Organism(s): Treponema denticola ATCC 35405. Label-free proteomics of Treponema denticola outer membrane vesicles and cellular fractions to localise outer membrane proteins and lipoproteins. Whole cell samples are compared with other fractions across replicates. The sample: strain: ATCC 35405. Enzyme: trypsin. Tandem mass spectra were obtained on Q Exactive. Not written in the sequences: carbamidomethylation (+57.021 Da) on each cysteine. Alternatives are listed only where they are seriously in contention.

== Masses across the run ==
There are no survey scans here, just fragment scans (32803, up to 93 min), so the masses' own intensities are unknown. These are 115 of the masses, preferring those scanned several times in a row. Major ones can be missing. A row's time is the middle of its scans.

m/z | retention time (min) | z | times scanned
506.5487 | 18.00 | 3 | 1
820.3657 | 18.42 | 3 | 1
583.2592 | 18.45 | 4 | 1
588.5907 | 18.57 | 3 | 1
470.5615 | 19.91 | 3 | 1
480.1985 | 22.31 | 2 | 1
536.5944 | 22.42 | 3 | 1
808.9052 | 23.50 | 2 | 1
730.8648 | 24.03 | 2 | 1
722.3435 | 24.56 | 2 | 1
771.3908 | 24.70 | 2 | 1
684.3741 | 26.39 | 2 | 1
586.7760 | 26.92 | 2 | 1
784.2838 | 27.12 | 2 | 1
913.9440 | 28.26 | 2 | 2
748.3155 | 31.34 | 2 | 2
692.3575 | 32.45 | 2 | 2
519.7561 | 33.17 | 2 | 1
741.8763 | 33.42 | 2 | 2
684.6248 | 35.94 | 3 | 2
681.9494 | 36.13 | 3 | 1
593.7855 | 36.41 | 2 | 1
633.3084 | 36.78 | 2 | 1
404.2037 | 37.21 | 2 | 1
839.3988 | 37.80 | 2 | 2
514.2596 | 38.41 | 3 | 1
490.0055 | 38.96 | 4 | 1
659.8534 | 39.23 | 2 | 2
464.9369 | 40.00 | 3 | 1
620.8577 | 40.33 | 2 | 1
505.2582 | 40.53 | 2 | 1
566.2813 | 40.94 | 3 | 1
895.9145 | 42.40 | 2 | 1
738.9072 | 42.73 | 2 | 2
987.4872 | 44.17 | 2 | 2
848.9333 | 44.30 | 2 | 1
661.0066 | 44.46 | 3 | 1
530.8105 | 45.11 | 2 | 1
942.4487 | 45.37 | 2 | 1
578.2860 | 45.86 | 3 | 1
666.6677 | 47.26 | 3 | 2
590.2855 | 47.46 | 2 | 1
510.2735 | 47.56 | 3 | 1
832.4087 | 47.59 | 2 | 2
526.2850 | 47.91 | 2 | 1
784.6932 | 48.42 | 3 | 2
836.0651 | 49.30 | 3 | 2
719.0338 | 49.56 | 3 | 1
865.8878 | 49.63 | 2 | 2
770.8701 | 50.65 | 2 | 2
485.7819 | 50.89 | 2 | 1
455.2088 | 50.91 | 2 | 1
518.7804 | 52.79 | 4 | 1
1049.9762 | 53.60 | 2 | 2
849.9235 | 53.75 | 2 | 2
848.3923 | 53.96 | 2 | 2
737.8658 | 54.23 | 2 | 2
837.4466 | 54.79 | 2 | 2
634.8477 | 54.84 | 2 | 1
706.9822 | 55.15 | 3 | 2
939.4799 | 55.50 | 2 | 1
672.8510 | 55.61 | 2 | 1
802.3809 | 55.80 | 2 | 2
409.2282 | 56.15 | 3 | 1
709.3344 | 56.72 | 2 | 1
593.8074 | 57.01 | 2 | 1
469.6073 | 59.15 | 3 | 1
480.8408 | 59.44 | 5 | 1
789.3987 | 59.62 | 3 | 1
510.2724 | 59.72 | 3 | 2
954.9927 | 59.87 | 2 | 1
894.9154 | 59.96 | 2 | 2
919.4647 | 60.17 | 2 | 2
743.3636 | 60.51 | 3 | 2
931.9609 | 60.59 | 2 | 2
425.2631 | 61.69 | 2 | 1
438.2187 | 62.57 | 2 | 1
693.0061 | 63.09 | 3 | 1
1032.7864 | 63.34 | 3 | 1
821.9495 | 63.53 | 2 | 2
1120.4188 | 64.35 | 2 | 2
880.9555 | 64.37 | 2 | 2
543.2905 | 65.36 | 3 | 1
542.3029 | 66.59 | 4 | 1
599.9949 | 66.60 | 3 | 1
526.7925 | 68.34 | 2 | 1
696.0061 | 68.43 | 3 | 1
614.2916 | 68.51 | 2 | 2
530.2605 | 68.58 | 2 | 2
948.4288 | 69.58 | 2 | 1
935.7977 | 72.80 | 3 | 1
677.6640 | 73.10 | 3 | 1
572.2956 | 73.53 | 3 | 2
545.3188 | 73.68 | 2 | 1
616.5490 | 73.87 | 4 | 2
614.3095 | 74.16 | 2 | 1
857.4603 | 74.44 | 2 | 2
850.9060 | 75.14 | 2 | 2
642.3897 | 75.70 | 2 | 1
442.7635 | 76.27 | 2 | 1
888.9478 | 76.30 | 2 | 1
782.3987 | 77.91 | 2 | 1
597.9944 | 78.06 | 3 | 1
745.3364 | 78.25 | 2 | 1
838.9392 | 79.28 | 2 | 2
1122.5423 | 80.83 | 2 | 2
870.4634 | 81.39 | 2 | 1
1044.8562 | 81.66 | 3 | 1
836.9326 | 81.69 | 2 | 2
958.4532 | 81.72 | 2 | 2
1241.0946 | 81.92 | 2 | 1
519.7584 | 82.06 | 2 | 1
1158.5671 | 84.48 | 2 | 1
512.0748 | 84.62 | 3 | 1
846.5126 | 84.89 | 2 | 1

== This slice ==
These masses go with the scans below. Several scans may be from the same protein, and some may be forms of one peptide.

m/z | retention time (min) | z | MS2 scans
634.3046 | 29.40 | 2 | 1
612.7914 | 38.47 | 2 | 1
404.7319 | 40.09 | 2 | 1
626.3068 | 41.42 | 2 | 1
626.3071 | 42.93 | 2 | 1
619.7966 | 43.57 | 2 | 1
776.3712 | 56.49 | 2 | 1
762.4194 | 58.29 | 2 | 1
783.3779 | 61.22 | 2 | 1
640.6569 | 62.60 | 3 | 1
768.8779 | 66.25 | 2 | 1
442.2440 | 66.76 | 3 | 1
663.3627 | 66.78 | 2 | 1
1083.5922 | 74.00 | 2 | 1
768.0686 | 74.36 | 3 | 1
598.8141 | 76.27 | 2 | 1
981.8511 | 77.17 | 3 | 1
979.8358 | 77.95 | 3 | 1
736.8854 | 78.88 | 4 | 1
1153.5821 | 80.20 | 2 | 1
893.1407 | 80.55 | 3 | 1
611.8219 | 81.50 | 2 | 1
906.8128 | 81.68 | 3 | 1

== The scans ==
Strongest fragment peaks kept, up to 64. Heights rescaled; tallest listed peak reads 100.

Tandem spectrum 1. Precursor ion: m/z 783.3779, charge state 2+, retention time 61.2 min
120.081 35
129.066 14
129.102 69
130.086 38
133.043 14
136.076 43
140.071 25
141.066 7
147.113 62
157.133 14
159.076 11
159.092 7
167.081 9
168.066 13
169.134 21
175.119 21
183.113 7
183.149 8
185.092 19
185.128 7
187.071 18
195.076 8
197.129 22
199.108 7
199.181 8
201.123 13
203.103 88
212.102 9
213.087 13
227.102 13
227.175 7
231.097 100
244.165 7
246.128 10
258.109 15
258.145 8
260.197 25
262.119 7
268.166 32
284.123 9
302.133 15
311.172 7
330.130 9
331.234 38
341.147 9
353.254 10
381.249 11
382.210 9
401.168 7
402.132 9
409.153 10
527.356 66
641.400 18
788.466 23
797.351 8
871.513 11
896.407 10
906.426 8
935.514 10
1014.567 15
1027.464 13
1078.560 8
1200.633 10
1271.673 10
Fragment annotation:
y1: 147.113
y2: 260.197
y3: 331.234
y5: 527.356
y6: 641.400
y7: 788.466
y9: 1078.560
b2: 231.097
b3: 302.133
y1-18: 129.102
y1-17: 130.086
y9-64: 1014.567
y11-64: 1200.633
b2-18: 213.087
b3-18: 284.123
b4-18: 341.147
a2: 203.103
internal-AG: 129.066
internal-AI-28: 157.133
internal-GE-28: 159.076
internal-PV-28: 169.134
internal-AI: 185.128
internal-GE: 187.071
internal-PV: 197.129
internal-NP: 212.102
internal-EAG: 258.109
internal-FN: 262.119
internal-PVA: 268.166
internal-NPV: 311.172
internal-GEE(me): 330.130
internal-PVAI: 381.249
internal-NPVA: 382.210
internal-AGEE(me): 401.168
internal-M(ox)FN: 409.153
immonium F: 120.081
Candidate: TEAGEE(me)M(ox)FNPVAIK
Match confidence: high

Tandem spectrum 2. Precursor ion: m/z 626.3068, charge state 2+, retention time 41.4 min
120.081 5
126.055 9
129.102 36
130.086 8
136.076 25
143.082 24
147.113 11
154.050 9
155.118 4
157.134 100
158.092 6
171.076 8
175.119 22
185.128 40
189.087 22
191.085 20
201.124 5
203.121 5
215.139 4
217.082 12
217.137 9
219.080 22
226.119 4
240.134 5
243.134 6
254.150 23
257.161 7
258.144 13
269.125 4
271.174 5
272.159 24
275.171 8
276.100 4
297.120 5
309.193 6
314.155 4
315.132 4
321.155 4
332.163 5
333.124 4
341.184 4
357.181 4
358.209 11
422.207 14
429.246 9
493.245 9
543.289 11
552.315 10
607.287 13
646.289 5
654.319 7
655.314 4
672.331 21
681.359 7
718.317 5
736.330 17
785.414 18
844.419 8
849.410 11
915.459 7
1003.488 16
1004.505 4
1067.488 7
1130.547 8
Fragment annotation:
y1: 147.113
y2: 275.171
y3: 422.207
y4: 493.245
y5: 607.287
y6: 736.330
y7: 849.410
y9: 1067.488
b2: 185.128
b3: 272.159
y1-18: 129.102
y1-17: 130.086
y2-18: 257.161
y2-17: 258.144
y3-64: 358.209
y4-64: 429.246
y5-64: 543.289
y6-64: 672.331
y6-18: 718.317
y7-64: 785.414
y9-64: 1003.488
b3-18: 254.150
a2: 157.134
internal-ENA-18: 297.120
internal-ISM-18: 314.155
internal-ENA: 315.132
internal-ISM: 332.163
internal-NAM(ox): 333.124
Candidate: AISMIENAM(ox)QK
Match confidence: very high

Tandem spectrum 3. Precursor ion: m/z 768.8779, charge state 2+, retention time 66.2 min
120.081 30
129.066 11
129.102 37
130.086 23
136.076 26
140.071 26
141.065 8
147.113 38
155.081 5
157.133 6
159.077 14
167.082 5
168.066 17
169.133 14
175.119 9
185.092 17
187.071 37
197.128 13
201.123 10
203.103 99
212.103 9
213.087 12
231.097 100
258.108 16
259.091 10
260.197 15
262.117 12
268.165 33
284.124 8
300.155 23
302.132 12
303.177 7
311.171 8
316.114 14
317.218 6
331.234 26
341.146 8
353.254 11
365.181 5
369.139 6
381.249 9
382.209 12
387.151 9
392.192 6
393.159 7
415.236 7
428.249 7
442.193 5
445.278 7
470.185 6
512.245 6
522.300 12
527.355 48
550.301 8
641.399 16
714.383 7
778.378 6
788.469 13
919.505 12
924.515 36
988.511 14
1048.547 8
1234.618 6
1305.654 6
Fragment annotation:
y1: 147.113
y2: 260.197
y3: 331.234
y5: 527.355
y6: 641.399
y7: 788.469
y8: 919.505
y9: 1048.547
y11: 1234.618
y12: 1305.654
b2: 231.097
b3: 302.132
y1-18: 129.102
y1-17: 130.086
b2-18: 213.087
b3-18: 284.124
b4-18: 341.146
b5-18: 470.185
a2: 203.103
internal-AG: 129.066
internal-GE-28: 159.077
internal-PV-28: 169.133
internal-GE: 187.071
internal-PV: 197.128
internal-NP: 212.103
internal-EAG: 258.108
internal-EE: 259.091
internal-FN: 262.117
internal-PVA: 268.165
internal-NPV: 311.171
internal-GEE: 316.114
internal-PVAI: 381.249
internal-NPVA: 382.209
internal-EAGE: 387.151
internal-MFN: 393.159
immonium F: 120.081
Candidate: TEAGEEMFNPVAIK selected as M+1
Match confidence: very high

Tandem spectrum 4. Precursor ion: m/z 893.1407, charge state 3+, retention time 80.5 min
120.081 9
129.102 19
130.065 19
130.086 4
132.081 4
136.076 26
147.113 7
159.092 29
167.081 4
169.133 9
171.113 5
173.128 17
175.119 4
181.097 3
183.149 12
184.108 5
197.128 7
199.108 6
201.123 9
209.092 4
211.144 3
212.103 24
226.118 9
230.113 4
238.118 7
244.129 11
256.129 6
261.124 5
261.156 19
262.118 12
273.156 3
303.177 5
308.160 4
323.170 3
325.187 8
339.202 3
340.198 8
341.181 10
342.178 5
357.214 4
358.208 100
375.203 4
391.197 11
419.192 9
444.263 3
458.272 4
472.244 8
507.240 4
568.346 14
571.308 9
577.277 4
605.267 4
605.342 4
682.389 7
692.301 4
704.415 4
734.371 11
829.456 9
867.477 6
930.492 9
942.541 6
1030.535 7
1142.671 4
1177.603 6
Fragment annotation:
y1: 147.113
y2: 261.156
y3: 358.208
y5: 568.346
y6: 682.389
y7: 829.456
y8: 942.541
b2: 244.129
b3: 357.214
b4: 472.244
b5: 571.308
b6: 734.371
b8: 930.492
y1-18: 129.102
y1-17: 130.086
y3-18: 340.198
y3-17: 341.181
b2-18: 226.118
b3-18: 339.202
internal-PV-28: 169.133
internal-PT-28: 171.113
internal-SL-28: 173.128
internal-PT-18: 181.097
internal-PI-28: 183.149
internal-NP-28: 184.108
internal-PV: 197.128
internal-PT: 199.108
internal-SL: 201.123
internal-PI: 211.144
internal-NP: 212.103
internal-PTG-18: 238.118
internal-PTG: 256.129
internal-YP: 261.124
internal-FN: 262.118
internal-NPI: 325.187
internal-LFN: 375.203
internal-PTGY: 419.192
internal-PTGYW: 605.267
internal-PTGYWS: 692.301
immonium F: 120.081
immonium Y: 136.076
immonium W: 159.092
Candidate: DKIDVYPVPTGYWSLLFNPIPNK selected as M+1
Match confidence: very high

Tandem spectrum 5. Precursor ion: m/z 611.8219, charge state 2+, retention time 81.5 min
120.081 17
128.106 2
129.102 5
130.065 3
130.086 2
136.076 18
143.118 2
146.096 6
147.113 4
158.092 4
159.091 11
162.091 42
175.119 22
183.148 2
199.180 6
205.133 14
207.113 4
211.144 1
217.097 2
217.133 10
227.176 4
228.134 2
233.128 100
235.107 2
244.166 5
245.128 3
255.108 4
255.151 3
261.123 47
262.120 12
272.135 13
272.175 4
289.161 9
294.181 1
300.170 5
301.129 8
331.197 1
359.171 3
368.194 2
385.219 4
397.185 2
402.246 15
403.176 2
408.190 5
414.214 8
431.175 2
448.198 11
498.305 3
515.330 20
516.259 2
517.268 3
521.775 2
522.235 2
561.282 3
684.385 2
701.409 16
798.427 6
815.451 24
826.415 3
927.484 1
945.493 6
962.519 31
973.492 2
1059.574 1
Fragment annotation:
y1: 175.119
y2: 289.161
y3: 402.246
y4: 515.330
y5: 701.409
y6: 815.451
y7: 962.519
b2: 261.123
b3: 408.190
b4: 522.235
y1-17: 158.092
y2-17: 272.135
y3-17: 385.219
y4-17: 498.305
y5-17: 684.385
y6-17: 798.427
y7-17: 945.493
a1: 162.091
a2: 233.128
internal-LI-28: 199.180
internal-LI: 227.176
internal-IN: 228.134
internal-FN: 262.120
internal-WL-28: 272.175
internal-WL: 300.170
internal-NW: 301.129
internal-NWL: 414.214
internal-FNW: 448.198
internal-FNWL: 561.282
immonium F: 120.081
immonium Y: 136.076
immonium W: 159.091
Candidate: (+26)-YAFNWLINR
Match confidence: moderate

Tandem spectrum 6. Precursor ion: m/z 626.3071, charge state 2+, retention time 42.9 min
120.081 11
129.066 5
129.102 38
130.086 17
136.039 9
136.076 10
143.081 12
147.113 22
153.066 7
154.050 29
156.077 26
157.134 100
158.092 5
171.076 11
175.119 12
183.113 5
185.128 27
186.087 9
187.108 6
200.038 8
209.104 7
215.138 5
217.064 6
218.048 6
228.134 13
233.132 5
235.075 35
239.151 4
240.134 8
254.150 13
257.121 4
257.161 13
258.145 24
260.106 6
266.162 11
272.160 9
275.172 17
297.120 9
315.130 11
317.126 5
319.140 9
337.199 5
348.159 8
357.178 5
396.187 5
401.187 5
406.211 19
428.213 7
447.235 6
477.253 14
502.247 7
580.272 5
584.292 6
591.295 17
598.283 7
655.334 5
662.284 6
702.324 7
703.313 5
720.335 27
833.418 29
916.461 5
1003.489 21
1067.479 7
The same precursor as scan 2, but 2 min later. A modification may sit on another residue here, which would move the fragments between the two sites. Shared peaks include that scan's b2, b3, y1, y2 and y9.
Fragment annotation:
y1: 147.113
y2: 275.172
y3: 406.211
y4: 477.253
y5: 591.295
y6: 720.335
y7: 833.418
y9: 1067.479
b2: 185.128
b3: 272.160
y1-18: 129.102
y1-17: 130.086
y2-18: 257.161
y2-17: 258.145
y6-18: 702.324
y6-17: 703.313
y8-64: 916.461
y9-64: 1003.489
b3-18: 254.150
b4-18: 401.187
a2: 157.134
internal-NA-28: 158.092
internal-NA: 186.087
internal-SM(ox)-18: 217.064
internal-SM(ox): 235.075
internal-MQ: 260.106
internal-ENA-18: 297.120
internal-ENA: 315.130
internal-NAM: 317.126
internal-ISM(ox): 348.159
internal-IEN: 357.178
internal-IENA: 428.213
Candidate: AISM(ox)IENAMQK
Match confidence: very high

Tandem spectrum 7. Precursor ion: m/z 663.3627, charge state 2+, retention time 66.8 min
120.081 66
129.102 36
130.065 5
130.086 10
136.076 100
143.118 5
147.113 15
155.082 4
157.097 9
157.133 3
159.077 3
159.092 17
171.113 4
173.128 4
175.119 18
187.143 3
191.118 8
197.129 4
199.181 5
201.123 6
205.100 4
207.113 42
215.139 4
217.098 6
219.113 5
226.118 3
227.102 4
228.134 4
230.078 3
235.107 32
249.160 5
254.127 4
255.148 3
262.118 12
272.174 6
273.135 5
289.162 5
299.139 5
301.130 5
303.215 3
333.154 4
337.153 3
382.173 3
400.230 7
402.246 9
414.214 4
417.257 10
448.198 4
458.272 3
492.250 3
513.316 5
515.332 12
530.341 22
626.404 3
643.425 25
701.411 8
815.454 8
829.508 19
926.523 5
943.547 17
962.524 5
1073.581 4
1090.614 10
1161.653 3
Fragment annotation:
y1: 147.113
y2: 303.215
y3: 417.257
y4: 530.341
y5: 643.425
y6: 829.508
y7: 943.547
y8: 1090.614
y9: 1161.653
b2: 235.107
b3: 382.173
y1-18: 129.102
y1-17: 130.086
y3-17: 400.230
y4-17: 513.316
y5-17: 626.404
y7-17: 926.523
y8-17: 1073.581
b2-18: 217.098
a2: 207.113
internal-AF-28: 191.118
internal-AF: 219.113
internal-IN: 228.134
internal-FN: 262.118
internal-NW-28: 273.135
internal-NW: 301.130
internal-AFN: 333.154
internal-NWL: 414.214
internal-FNW: 448.198
immonium F: 120.081
immonium Y: 136.076
immonium W: 159.092
Candidate: YAFNWLINRK selected as M+1
Match confidence: very high

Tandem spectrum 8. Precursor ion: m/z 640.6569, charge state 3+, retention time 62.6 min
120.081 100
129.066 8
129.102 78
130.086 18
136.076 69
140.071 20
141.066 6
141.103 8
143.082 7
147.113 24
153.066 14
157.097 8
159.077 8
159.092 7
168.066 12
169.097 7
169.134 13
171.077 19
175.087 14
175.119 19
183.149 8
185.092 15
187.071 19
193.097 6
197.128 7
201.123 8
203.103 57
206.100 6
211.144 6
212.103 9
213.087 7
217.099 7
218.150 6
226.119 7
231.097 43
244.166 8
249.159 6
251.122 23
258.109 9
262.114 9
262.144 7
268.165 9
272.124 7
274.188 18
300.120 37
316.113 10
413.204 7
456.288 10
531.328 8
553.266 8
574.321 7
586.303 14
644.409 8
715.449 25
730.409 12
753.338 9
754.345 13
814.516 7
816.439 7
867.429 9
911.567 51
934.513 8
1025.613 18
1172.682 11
Fragment annotation:
y1: 175.119
y2: 274.188
y4: 531.328
y5: 644.409
y6: 715.449
y7: 814.516
y8: 911.567
y8^2+: 456.288
y9: 1025.613
y10: 1172.682
b2: 231.097
b2-18: 213.087
a2: 203.103
internal-EAG: 258.109
internal-PVA: 268.165
internal-GEE: 316.113
immonium F: 120.081
Candidate: TEAGEEMFNPVAIKEVR
Match confidence: very high

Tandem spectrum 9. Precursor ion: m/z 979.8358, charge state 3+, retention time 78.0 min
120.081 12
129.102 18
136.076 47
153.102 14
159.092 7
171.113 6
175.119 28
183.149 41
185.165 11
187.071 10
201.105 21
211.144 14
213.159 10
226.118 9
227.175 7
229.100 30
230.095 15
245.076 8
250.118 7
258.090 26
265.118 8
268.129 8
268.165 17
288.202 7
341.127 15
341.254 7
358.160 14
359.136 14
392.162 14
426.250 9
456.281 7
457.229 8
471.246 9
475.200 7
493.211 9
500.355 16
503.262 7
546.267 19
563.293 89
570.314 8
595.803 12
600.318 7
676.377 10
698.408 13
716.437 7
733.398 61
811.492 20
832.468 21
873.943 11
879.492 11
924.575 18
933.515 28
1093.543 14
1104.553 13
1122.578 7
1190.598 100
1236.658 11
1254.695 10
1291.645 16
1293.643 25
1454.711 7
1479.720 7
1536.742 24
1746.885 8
Fragment annotation:
y1: 175.119
y5: 563.293
y6: 676.377
y7: 733.398
y8: 832.468
y9: 933.515
y10: 1093.543
y11: 1190.598
y11^2+: 595.803
y12: 1291.645
y13: 1454.711
b3: 341.254
b4: 456.281
b6: 698.408
b7: 811.492
b8: 924.575
b12: 1254.695
b16: 1746.885
y5-17: 546.267
internal-LG: 171.113
internal-LP-28: 183.149
internal-LV-28: 185.165
internal-GE: 187.071
internal-PM-28: 201.105
internal-LP: 211.144
internal-LV: 213.159
internal-PGA: 226.118
internal-LL: 227.175
internal-PM: 229.100
internal-PC-28: 230.095
internal-DE: 245.076
internal-PC: 258.090
internal-YT: 265.118
internal-GLP: 268.165
internal-TPC-18: 341.127
internal-DEL: 358.160
internal-TPC: 359.136
internal-PMY: 392.162
internal-LVDE: 457.229
internal-DELL: 471.246
internal-PMYT: 493.211
immonium Y: 136.076
Candidate: KLVDELLLGEGSPMYTPCTVGLPGAYR selected as M+1
Match confidence: very high

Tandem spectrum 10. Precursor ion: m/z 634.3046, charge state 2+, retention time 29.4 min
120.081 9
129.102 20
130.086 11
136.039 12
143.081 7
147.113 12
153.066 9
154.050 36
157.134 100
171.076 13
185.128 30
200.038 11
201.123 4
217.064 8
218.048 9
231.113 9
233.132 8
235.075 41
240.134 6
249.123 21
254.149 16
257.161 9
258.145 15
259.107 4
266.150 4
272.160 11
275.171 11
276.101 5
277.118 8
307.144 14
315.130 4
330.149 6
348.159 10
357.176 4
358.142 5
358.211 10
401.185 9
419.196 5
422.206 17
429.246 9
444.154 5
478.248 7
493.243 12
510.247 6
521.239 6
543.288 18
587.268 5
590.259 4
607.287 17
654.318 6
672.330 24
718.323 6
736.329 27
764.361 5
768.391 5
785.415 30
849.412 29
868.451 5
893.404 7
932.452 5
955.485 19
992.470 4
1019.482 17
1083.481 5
Against scan 6, this peptide measures about 16.00 Da heavier. Shared peaks include scan 6's b2, b3, y1 and y2. Moved by the same mass: that scan's y3 to 422.206, y4 to 493.243, y5 to 607.287, y6 to 736.329, y7 to 849.412.
Fragment annotation:
y1: 147.113
y2: 275.171
y3: 422.206
y4: 493.243
y5: 607.287
y6: 736.329
y7: 849.412
y9: 1083.481
b2: 185.128
b3: 272.160
b4: 419.196
y1-18: 129.102
y1-17: 130.086
y2-18: 257.161
y2-17: 258.145
y4-64: 429.246
y5-64: 543.288
y5-17: 590.259
y6-64: 672.330
y6-18: 718.323
y7-64: 785.415
y8-64: 932.452
y9-64: 1019.482
b3-18: 254.149
b4-18: 401.185
a2: 157.134
internal-IS: 201.123
internal-SM(ox)-18: 217.064
internal-SM(ox): 235.075
internal-M(ox)Q: 276.101
internal-ENA: 315.130
internal-ISM(ox)-18: 330.149
internal-ISM(ox): 348.159
internal-IEN: 357.176
Candidate: AISM(ox)IENAM(ox)QK
Match confidence: very high

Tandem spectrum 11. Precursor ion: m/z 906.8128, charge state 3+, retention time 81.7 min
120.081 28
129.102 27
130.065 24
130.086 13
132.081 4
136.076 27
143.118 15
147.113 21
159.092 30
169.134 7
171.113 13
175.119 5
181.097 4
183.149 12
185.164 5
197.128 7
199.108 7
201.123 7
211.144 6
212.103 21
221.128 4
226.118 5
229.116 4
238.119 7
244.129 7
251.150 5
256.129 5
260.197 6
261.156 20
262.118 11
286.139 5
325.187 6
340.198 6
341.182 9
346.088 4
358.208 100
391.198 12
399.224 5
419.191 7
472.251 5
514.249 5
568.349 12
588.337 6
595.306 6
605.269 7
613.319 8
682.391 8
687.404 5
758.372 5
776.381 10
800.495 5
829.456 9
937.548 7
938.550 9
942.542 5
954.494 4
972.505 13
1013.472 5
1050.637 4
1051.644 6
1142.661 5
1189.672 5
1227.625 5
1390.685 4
Fragment annotation:
y1: 147.113
y2: 261.156
y3: 358.208
y5: 568.349
y6: 682.391
y7: 829.456
y8: 942.542
y10: 1142.661
b2: 286.139
b3: 399.224
b4: 514.249
b5: 613.319
b6: 776.381
b8: 972.505
b11: 1227.625
b12: 1390.685
y1-18: 129.102
y1-17: 130.086
y2-17: 244.129
y3-18: 340.198
y3-17: 341.182
b5-18: 595.306
b6-18: 758.372
b8-18: 954.494
internal-PV-28: 169.134
internal-PT-28: 171.113
internal-PT-18: 181.097
internal-PI-28: 183.149
internal-PV: 197.128
internal-PT: 199.108
internal-SL: 201.123
internal-PI: 211.144
internal-NP: 212.103
internal-PTG-18: 238.119
internal-PTG: 256.129
internal-FN: 262.118
internal-NPI: 325.187
internal-PTGY: 419.191
internal-PTGYW: 605.269
immonium F: 120.081
immonium Y: 136.076
immonium W: 159.092
Candidate: (ac)-DKIDVYPVPTGYWSLLFNPIPNK
Match confidence: high

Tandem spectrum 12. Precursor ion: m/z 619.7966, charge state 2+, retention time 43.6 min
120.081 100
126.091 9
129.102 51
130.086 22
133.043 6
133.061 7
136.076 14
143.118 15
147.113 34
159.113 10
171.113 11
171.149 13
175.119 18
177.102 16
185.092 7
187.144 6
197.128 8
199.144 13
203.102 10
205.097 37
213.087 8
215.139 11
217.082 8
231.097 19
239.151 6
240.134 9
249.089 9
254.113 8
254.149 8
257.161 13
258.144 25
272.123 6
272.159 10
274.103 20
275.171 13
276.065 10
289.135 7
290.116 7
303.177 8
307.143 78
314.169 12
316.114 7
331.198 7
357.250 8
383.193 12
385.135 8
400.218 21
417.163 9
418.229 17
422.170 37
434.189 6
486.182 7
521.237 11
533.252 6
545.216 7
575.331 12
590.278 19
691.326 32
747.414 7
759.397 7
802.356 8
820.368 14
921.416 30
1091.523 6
Fragment annotation:
y1: 147.113
y2: 275.171
y3: 418.229
y4: 533.252
y5: 590.278
y6: 691.326
y7: 820.368
y8: 921.416
y10: 1091.523
b2: 205.097
y1-18: 129.102
y1-17: 130.086
y2-18: 257.161
y2-17: 258.144
y3-18: 400.218
y7-18: 802.356
a2: 177.102
internal-GI-28: 143.118
internal-GI: 171.113
internal-IT-28: 187.144
internal-IT-18: 197.128
internal-TE-28: 203.102
internal-TE-18: 213.087
internal-IT: 215.139
internal-TE: 231.097
internal-E(me)Q-18: 254.113
internal-GIT-18: 254.149
internal-E(me)Q: 272.123
internal-GIT: 272.159
internal-TGD: 274.103
internal-GDE(me): 316.114
internal-TGDE(me): 417.163
immonium F: 120.081
Candidate: FGITETGDE(me)QK
Match confidence: high

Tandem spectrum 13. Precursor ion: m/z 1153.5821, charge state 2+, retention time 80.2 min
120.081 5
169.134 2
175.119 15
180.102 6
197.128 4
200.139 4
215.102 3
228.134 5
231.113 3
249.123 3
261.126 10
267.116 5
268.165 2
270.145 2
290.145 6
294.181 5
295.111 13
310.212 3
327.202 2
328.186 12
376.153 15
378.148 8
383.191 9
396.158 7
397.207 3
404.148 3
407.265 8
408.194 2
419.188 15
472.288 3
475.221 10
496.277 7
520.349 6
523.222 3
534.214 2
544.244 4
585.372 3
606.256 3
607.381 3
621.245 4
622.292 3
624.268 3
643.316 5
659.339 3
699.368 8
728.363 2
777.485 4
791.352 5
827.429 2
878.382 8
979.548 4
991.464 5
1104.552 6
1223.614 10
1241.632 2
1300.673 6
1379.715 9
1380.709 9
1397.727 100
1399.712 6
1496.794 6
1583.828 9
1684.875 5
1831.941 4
Fragment annotation:
y1: 175.119
y2: 290.145
y3: 419.188
y4: 534.214
y5: 621.245
y7: 791.352
y8: 878.382
y9: 991.464
y10: 1104.552
y12: 1300.673
y13: 1397.727
y13^2+: 699.368
y14: 1496.794
y15: 1583.828
y16: 1684.875
y17: 1831.941
b2: 215.102
b3: 328.186
b4: 475.221
b5: 622.292
y13-18: 1379.715
y13-17: 1380.709
b6-64: 659.339
internal-VP-28: 169.134
internal-VP: 197.128
internal-FT-18: 231.113
internal-FT: 249.123
internal-LM(ox): 261.126
internal-M(ox)F-28: 267.116
internal-VPP: 294.181
internal-M(ox)F: 295.111
internal-PVL: 310.212
internal-DLM(ox): 376.153
internal-M(ox)FT-18: 378.148
internal-M(ox)FT: 396.158
internal-PPVL: 407.265
internal-LM(ox)F: 408.194
internal-PPVLL: 520.349
internal-DLM(ox)F: 523.222
internal-PPVLLS: 607.381
immonium F: 120.081
Candidate: VDLM(ox)FTSVPPVLLSGLSDEDR
Match confidence: very high

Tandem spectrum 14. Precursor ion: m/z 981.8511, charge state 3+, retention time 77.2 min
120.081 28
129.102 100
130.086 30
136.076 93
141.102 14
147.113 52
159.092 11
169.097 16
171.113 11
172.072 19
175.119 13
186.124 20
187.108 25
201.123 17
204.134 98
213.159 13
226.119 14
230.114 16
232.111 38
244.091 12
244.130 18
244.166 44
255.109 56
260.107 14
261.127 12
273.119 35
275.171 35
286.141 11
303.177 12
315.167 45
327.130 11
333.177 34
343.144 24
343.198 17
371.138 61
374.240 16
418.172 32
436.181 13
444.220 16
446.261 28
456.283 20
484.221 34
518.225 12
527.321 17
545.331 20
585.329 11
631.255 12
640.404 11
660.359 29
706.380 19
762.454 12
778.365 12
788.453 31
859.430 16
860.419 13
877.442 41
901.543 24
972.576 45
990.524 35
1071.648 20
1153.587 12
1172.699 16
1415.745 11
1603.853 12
Fragment annotation:
y1: 147.113
y2: 204.134
y3: 333.177
y4: 446.261
y5: 545.331
y6: 660.359
y7: 788.453
y8: 901.543
y9: 972.576
y10: 1071.648
y11: 1172.699
y15: 1603.853
b2: 172.072
b3: 273.119
b4: 436.181
b8: 877.442
b9: 990.524
b10: 1153.587
y1-18: 129.102
y1-17: 130.086
y2-18: 186.124
y2-17: 187.108
y3-18: 315.167
y5-18: 527.321
b3-18: 255.109
b4-18: 418.172
b5-17: 518.225
b8-18: 859.430
b8-17: 860.419
internal-VA: 171.113
internal-TV: 201.123
internal-VI: 213.159
internal-QT: 230.114
internal-DQ: 244.091
internal-DK: 244.130
internal-VDK: 343.198
internal-DKVI: 456.283
immonium Y: 136.076
Candidate: NGTYVDKVIYSVSTDQTVALKDVIEGK selected as M+1
Match confidence: very high

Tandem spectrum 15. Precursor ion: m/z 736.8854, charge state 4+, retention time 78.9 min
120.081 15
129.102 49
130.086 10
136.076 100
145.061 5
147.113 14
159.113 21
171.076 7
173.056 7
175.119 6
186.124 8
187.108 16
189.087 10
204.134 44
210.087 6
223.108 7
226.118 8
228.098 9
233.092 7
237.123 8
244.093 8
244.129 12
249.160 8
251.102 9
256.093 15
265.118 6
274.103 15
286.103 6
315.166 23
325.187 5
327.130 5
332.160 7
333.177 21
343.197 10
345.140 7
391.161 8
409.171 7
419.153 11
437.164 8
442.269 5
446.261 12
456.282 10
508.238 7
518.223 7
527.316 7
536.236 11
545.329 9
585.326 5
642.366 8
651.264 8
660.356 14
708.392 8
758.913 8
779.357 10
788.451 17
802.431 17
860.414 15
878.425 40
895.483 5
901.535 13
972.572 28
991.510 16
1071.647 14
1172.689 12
Fragment annotation:
y1: 147.113
y2: 204.134
y3: 333.177
y4: 446.261
y5: 545.329
y6: 660.356
y7: 788.451
y8: 901.535
y9: 972.572
y10: 1071.647
y11: 1172.689
y13^2+: 708.392
y14^2+: 758.913
y15^2+: 802.431
y17^2+: 895.483
b2: 173.056
b3: 274.103
b4: 437.164
b5: 536.236
b6: 651.264
b7: 779.357
b8: 878.425
b9: 991.510
y1-18: 129.102
y1-17: 130.086
y2-18: 186.124
y2-17: 187.108
y3-18: 315.166
y5-18: 527.316
y8-18^2+: 442.269
y12-17^2+: 642.366
b3-18: 256.093
b4-18: 419.153
b5-18: 518.223
b8-18: 860.414
a2: 145.061
a4: 409.171
a5: 508.238
internal-ST-18: 171.076
internal-ST: 189.087
internal-YS-28: 223.108
internal-YS-18: 233.092
internal-TY-28: 237.123
internal-DQ: 244.093
internal-DK: 244.129
internal-YS: 251.102
internal-TY: 265.118
internal-TDQ-18: 327.130
internal-VDK: 343.197
internal-TDQ: 345.140
internal-DKVI: 456.282
immonium Y: 136.076
Candidate: N(deam)GTYVDKVIYSVSTDQTVALKDVIEGK selected as M+1
Match confidence: high

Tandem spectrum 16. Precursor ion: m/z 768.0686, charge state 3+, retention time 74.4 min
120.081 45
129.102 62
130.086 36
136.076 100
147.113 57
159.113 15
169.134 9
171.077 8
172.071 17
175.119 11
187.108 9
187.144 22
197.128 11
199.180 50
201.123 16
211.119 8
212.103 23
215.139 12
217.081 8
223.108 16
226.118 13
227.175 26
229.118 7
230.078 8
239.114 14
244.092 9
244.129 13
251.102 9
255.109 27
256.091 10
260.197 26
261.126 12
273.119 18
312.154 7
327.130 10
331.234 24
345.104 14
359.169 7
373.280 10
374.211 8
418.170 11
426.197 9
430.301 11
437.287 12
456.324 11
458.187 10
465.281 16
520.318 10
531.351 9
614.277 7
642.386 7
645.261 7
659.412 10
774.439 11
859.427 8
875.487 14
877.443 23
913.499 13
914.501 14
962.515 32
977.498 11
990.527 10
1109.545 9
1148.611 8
Fragment annotation:
y1: 147.113
y2: 260.197
y3: 331.234
y4: 430.301
y5: 531.351
y6: 659.412
y7: 774.439
y8: 875.487
y9: 962.515
y11: 1148.611
b2: 172.071
b3: 273.119
b8: 877.443
b9: 990.527
y1-18: 129.102
y1-17: 130.086
y6-17: 642.386
b3-18: 255.109
b3-17: 256.091
b4-18: 418.170
b8-18: 859.427
internal-SV-28: 159.113
internal-SV: 187.108
internal-TV: 201.123
internal-TD: 217.081
internal-YS-28: 223.108
internal-DQ: 244.092
internal-DK: 244.129
internal-YS: 251.102
immonium Y: 136.076
Candidate: NGTYVDKVIYSVSTDQTVALK selected as M+1
Match confidence: very high

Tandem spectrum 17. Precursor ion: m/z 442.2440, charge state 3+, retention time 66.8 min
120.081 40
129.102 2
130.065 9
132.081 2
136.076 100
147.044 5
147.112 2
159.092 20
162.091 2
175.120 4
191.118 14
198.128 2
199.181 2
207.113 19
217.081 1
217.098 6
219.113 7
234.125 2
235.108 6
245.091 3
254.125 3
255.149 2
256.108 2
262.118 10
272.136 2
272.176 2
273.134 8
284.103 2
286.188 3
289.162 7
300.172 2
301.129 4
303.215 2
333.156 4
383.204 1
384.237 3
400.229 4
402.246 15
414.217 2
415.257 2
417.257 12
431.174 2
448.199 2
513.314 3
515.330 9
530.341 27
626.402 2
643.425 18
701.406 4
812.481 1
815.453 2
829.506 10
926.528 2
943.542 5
Fragment annotation:
y1: 147.112
y2: 303.215
y3: 417.257
y4: 530.341
y5: 643.425
y6: 829.506
y6^2+: 415.257
y7: 943.542
b2: 235.108
y1-18: 129.102
y2-17: 286.188
y3-17: 400.229
y4-17: 513.314
y5-17: 626.402
y6-17: 812.481
y7-17: 926.528
b2-18: 217.098
a2: 207.113
internal-AF-28: 191.118
internal-AF: 219.113
internal-FN-28: 234.125
internal-FN: 262.118
internal-WL-28: 272.176
internal-NW-28: 273.134
internal-WL: 300.172
internal-NW: 301.129
internal-AFN: 333.156
internal-INR: 384.237
internal-NWL: 414.217
internal-FNW: 448.199
immonium F: 120.081
immonium Y: 136.076
immonium W: 159.092
Candidate: YAFNWLINRK
Match confidence: very high

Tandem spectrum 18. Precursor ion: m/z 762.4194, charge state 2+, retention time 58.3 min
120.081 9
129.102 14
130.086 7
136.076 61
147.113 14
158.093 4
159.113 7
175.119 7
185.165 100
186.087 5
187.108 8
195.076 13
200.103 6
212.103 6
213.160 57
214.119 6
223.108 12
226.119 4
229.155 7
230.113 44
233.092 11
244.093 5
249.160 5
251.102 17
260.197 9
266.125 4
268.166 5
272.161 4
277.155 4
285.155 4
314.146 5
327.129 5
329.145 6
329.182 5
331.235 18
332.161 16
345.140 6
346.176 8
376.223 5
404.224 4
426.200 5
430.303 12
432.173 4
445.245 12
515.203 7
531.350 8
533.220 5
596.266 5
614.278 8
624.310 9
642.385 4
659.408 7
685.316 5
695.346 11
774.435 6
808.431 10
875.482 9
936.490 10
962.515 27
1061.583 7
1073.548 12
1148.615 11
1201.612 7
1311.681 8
Fragment annotation:
y1: 147.113
y2: 260.197
y3: 331.235
y4: 430.303
y5: 531.350
y6: 659.408
y7: 774.435
y8: 875.482
y9: 962.515
y10: 1061.583
y11: 1148.615
y12: 1311.681
b2: 213.160
b3: 376.223
y1-18: 129.102
y1-17: 130.086
y6-17: 642.385
b4-18: 445.245
a2: 185.165
internal-SV-28: 159.113
internal-SV: 187.108
internal-YS-28: 223.108
internal-YS-18: 233.092
internal-DQ: 244.093
internal-IY-28: 249.160
internal-YS: 251.102
internal-TVA: 272.161
internal-IY: 277.155
internal-TDQ-18: 327.129
internal-TDQ: 345.140
internal-STDQ: 432.173
immonium Y: 136.076
Candidate: VIYSVSTDQTVALK
Match confidence: very high
Probably mixed in: TQVNAQAEQLQHQLAGYTQR, charge 3, m/z 762.05; its peaks: y1 175.119, b2 230.113, b3 329.182, y3 404.224, y5 624.310, y6 695.346, y7 808.431, y8 936.490, y9 1073.548, y10 1201.612

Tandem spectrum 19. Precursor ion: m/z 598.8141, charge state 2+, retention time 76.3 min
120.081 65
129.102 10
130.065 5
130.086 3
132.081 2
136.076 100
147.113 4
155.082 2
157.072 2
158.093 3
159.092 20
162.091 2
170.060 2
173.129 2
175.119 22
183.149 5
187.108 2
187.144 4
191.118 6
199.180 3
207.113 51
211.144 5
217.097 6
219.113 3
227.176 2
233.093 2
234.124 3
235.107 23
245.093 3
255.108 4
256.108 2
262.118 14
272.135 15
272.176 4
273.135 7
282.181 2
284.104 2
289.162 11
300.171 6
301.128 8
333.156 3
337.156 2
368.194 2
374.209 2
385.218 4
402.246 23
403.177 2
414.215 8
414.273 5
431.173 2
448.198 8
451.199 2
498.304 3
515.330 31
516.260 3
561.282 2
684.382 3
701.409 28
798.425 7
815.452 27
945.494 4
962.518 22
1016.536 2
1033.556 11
Relative to scan 17, the neutral mass is about 128.10 Da lighter. The peaks in common include scan 17's b2. Shifted by that mass: that scan's y2 to 175.119 (y1 here), y3 to 289.162 (y2 here), y4 to 402.246 (y3 here), y5 to 515.330 (y4 here), y6 to 701.409 (y5 here).
Fragment annotation:
y1: 175.119
y2: 289.162
y3: 402.246
y4: 515.330
y5: 701.409
y6: 815.452
y7: 962.518
y8: 1033.556
b2: 235.107
y1-17: 158.093
y2-17: 272.135
y3-17: 385.218
y4-17: 498.304
y5-17: 684.382
y6-17: 798.425
y7-17: 945.494
y8-17: 1016.536
b2-18: 217.097
a2: 207.113
internal-AF-28: 191.118
internal-LI-28: 199.180
internal-AF: 219.113
internal-LI: 227.176
internal-FN-28: 234.124
internal-FN: 262.118
internal-WL-28: 272.176
internal-NW-28: 273.135
internal-WL: 300.171
internal-NW: 301.128
internal-AFN: 333.156
internal-NWL: 414.215
internal-FNW: 448.198
internal-FNWL: 561.282
immonium F: 120.081
immonium Y: 136.076
immonium W: 159.092
Candidate: YAFNWLINR
Match confidence: very high

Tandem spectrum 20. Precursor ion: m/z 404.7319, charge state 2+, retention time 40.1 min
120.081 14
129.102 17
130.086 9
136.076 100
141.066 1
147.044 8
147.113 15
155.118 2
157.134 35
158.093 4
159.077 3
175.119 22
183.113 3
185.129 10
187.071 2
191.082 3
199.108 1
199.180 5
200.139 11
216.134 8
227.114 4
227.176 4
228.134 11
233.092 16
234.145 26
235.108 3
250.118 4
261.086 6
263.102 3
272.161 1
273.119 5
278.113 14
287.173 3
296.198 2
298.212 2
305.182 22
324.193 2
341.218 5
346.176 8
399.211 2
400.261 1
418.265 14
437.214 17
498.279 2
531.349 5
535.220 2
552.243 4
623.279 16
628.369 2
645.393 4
Fragment annotation:
y1: 147.113
y2: 234.145
y3: 305.182
y4: 418.265
y5: 531.349
y6: 645.393
b2: 278.113
y1-18: 129.102
y1-17: 130.086
y2-18: 216.134
y3-18: 287.173
y6-17: 628.369
b2-17: 261.086
a2: 250.118
internal-AS-18: 141.066
internal-LA-28: 157.134
internal-AS: 159.077
internal-LA: 185.129
internal-IL-28: 199.180
internal-NI-28: 200.139
internal-IL: 227.176
internal-NI: 228.134
internal-LAS: 272.161
internal-ILA: 298.212
internal-NIL: 341.218
immonium Y: 136.076
Candidate: YNILASK
Match confidence: very high

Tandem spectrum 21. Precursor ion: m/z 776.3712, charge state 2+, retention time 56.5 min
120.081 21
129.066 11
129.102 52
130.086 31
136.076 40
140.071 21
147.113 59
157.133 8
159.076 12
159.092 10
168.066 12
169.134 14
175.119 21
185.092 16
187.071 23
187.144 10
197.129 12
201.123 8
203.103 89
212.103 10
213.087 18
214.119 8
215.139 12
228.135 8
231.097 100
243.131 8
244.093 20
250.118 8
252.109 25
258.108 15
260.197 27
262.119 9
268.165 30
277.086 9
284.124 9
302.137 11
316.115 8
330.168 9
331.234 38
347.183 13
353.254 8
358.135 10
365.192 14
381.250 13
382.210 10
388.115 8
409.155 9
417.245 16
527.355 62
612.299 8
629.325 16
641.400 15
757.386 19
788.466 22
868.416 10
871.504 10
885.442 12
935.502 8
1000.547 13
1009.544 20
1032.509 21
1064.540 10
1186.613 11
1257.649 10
Relative to scan 1, the neutral mass is about 14.01 Da lighter. Recurring here: that scan's b2, b3, y1, y2, y3, y5, y6 and y7. Moved by the same mass: scan 1's y9 to 1064.540.
Fragment annotation:
y1: 147.113
y2: 260.197
y3: 331.234
y5: 527.355
y6: 641.400
y7: 788.466
y8: 935.502
y9: 1064.540
b2: 231.097
b3: 302.137
y1-18: 129.102
y1-17: 130.086
y8-64: 871.504
y9-64: 1000.547
y11-64: 1186.613
y12-64: 1257.649
b2-18: 213.087
b3-18: 284.124
a2: 203.103
internal-AG: 129.066
internal-GE-28: 159.076
internal-PV-28: 169.134
internal-GE: 187.071
internal-PV: 197.129
internal-NP: 212.103
internal-EAG: 258.108
internal-FN: 262.119
internal-PVA: 268.165
internal-EM(ox): 277.086
internal-GEE: 316.115
internal-PVAI: 381.250
internal-NPVA: 382.210
internal-M(ox)FN: 409.155
immonium F: 120.081
Candidate: TEAGEEM(ox)FNPVAIK
Match confidence: very high

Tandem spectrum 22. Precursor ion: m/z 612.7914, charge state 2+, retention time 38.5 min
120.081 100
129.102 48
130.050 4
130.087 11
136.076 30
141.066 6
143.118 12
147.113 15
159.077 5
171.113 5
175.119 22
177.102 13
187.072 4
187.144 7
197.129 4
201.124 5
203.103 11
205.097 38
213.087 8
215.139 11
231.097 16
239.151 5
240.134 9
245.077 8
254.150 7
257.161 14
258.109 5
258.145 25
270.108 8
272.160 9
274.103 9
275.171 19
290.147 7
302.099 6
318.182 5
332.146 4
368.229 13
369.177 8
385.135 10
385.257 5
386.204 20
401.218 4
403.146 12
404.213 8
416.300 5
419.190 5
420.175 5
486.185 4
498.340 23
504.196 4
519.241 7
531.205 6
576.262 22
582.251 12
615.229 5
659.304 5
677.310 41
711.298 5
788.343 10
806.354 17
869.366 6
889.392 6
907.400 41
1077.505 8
Relative to scan 12, the neutral mass is about 14.01 Da lighter. Recurring here: scan 12's b2, y1 and y2. Shifted by that mass: that scan's y3 to 404.213, y4 to 519.241, y5 to 576.262, y6 to 677.310, y7 to 806.354.
Fragment annotation:
y1: 147.113
y2: 275.171
y3: 404.213
y4: 519.241
y5: 576.262
y6: 677.310
y7: 806.354
y8: 907.400
y10: 1077.505
b2: 205.097
b3: 318.182
y1-18: 129.102
y1-17: 130.087
y2-18: 257.161
y2-17: 258.145
y3-18: 386.204
y6-18: 659.304
y7-18: 788.343
y8-18: 889.392
b4-18: 401.218
a2: 177.102
internal-TG-18: 141.066
internal-GI-28: 143.118
internal-TG: 159.077
internal-GI: 171.113
internal-IT-28: 187.144
internal-IT-18: 197.129
internal-TE-28: 203.103
internal-TE-18: 213.087
internal-IT: 215.139
internal-TE: 231.097
internal-DE: 245.077
internal-GIT-18: 254.150
internal-EQ: 258.109
internal-GIT: 272.160
internal-TGD: 274.103
internal-GDE: 302.099
internal-TET: 332.146
internal-ETGD: 403.146
immonium F: 120.081
Candidate: FGITETGDEQK
Match confidence: very high

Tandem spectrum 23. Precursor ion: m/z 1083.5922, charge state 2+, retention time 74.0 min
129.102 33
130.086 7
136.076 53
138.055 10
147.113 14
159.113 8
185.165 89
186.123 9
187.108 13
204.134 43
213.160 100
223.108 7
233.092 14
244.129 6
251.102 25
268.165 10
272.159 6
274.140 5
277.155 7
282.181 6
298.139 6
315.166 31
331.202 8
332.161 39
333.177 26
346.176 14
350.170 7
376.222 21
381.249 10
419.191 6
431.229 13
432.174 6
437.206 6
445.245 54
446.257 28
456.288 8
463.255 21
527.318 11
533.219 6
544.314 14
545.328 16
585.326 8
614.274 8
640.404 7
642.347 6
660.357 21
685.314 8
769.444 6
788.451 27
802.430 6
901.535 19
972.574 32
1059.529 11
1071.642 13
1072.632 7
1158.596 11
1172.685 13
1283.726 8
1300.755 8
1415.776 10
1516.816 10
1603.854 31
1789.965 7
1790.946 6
Fragment annotation:
y1: 147.113
y2: 204.134
y3: 333.177
y4: 446.257
y5: 545.328
y6: 660.357
y7: 788.451
y8: 901.535
y9: 972.574
y10: 1071.642
y11: 1172.685
y12: 1300.755
y13: 1415.776
y14: 1516.816
y15: 1603.854
y15^2+: 802.430
y17: 1789.965
b2: 213.160
b3: 376.222
b4: 463.255
y1-18: 129.102
y1-17: 130.086
y2-18: 186.123
y2-17: 187.108
y3-18: 315.166
y5-18: 527.318
y6-18: 642.347
y12-17: 1283.726
b4-18: 445.245
b5-18: 544.314
a2: 185.165
internal-YS-28: 223.108
internal-YS-18: 233.092
internal-KD: 244.129
internal-YS: 251.102
internal-TVA: 272.159
internal-SVS: 274.140
internal-IY: 277.155
internal-YSV-18: 332.161
internal-YSV: 350.170
internal-STDQ: 432.174
internal-YSVS: 437.206
immonium Y: 136.076
Candidate: VIYSVSTDQTVALKDVIEGK selected as M+1
Match confidence: very high

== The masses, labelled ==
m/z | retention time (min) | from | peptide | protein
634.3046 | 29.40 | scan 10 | AISM(ox)IENAM(ox)QK | Lipoprotein, putative (Q73NT0)
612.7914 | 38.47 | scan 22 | FGITETGDEQK | Lipoprotein, putative (Q73NT0)
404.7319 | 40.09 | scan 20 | YNILASK | Lipoprotein, putative (Q73NT0)
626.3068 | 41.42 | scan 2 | AISMIENAM(ox)QK | Lipoprotein, putative (Q73NT0)
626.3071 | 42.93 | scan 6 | AISM(ox)IENAMQK | Lipoprotein, putative (Q73NT0)
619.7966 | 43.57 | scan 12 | FGITETGDE(me)QK | Lipoprotein, putative (Q73NT0)
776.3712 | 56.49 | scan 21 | TEAGEEM(ox)FNPVAIK | Lipoprotein, putative (Q73NT0)
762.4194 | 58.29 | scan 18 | VIYSVSTDQTVALK | Lipoprotein, putative (Q73NT0)
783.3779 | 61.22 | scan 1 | TEAGEE(me)M(ox)FNPVAIK | Lipoprotein, putative (Q73NT0)
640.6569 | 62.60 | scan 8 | TEAGEEMFNPVAIKEVR | Lipoprotein, putative (Q73NT0)
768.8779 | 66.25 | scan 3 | TEAGEEMFNPVAIK selected as M+1 | Lipoprotein, putative (Q73NT0)
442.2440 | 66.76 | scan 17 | YAFNWLINRK | Lipoprotein, putative (Q73NT0)
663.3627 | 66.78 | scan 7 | YAFNWLINRK selected as M+1 | Lipoprotein, putative (Q73NT0)
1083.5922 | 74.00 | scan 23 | VIYSVSTDQTVALKDVIEGK selected as M+1 | Lipoprotein, putative (Q73NT0)
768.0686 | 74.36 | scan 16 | NGTYVDKVIYSVSTDQTVALK selected as M+1 | Lipoprotein, putative (Q73NT0)
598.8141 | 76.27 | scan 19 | YAFNWLINR | Lipoprotein, putative (Q73NT0)
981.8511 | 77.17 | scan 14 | NGTYVDKVIYSVSTDQTVALKDVIEGK selected as M+1 | Lipoprotein, putative (Q73NT0)
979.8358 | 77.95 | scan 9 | KLVDELLLGEGSPMYTPCTVGLPGAYR selected as M+1 | Lipoprotein, putative (Q73NT0)
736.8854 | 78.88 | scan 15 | N(deam)GTYVDKVIYSVSTDQTVALKDVIEGK selected as M+1 | Lipoprotein, putative (Q73NT0)
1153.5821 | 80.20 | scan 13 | VDLM(ox)FTSVPPVLLSGLSDEDR | Lipoprotein, putative (Q73NT0)
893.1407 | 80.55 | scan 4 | DKIDVYPVPTGYWSLLFNPIPNK selected as M+1 | Lipoprotein, putative (Q73NT0)
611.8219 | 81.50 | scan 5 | (+26)-YAFNWLINR (uncertain) | Lipoprotein, putative (Q73NT0), if the peptide is right
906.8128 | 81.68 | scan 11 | (ac)-DKIDVYPVPTGYWSLLFNPIPNK | Lipoprotein, putative (Q73NT0)

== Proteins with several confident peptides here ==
- Scans 1, 2, 3, 4, 6, 7, 8, 9, 10, 11, 12, 13, 14, 15, 16, 17, 18, 19, 20, 21, 22 and 23: 14 peptides of Lipoprotein, putative (TDE_1072, Q73NT0). These scans cover residues 37-107 and 114-196 of its 871 residues. Scan 5 may belong here too.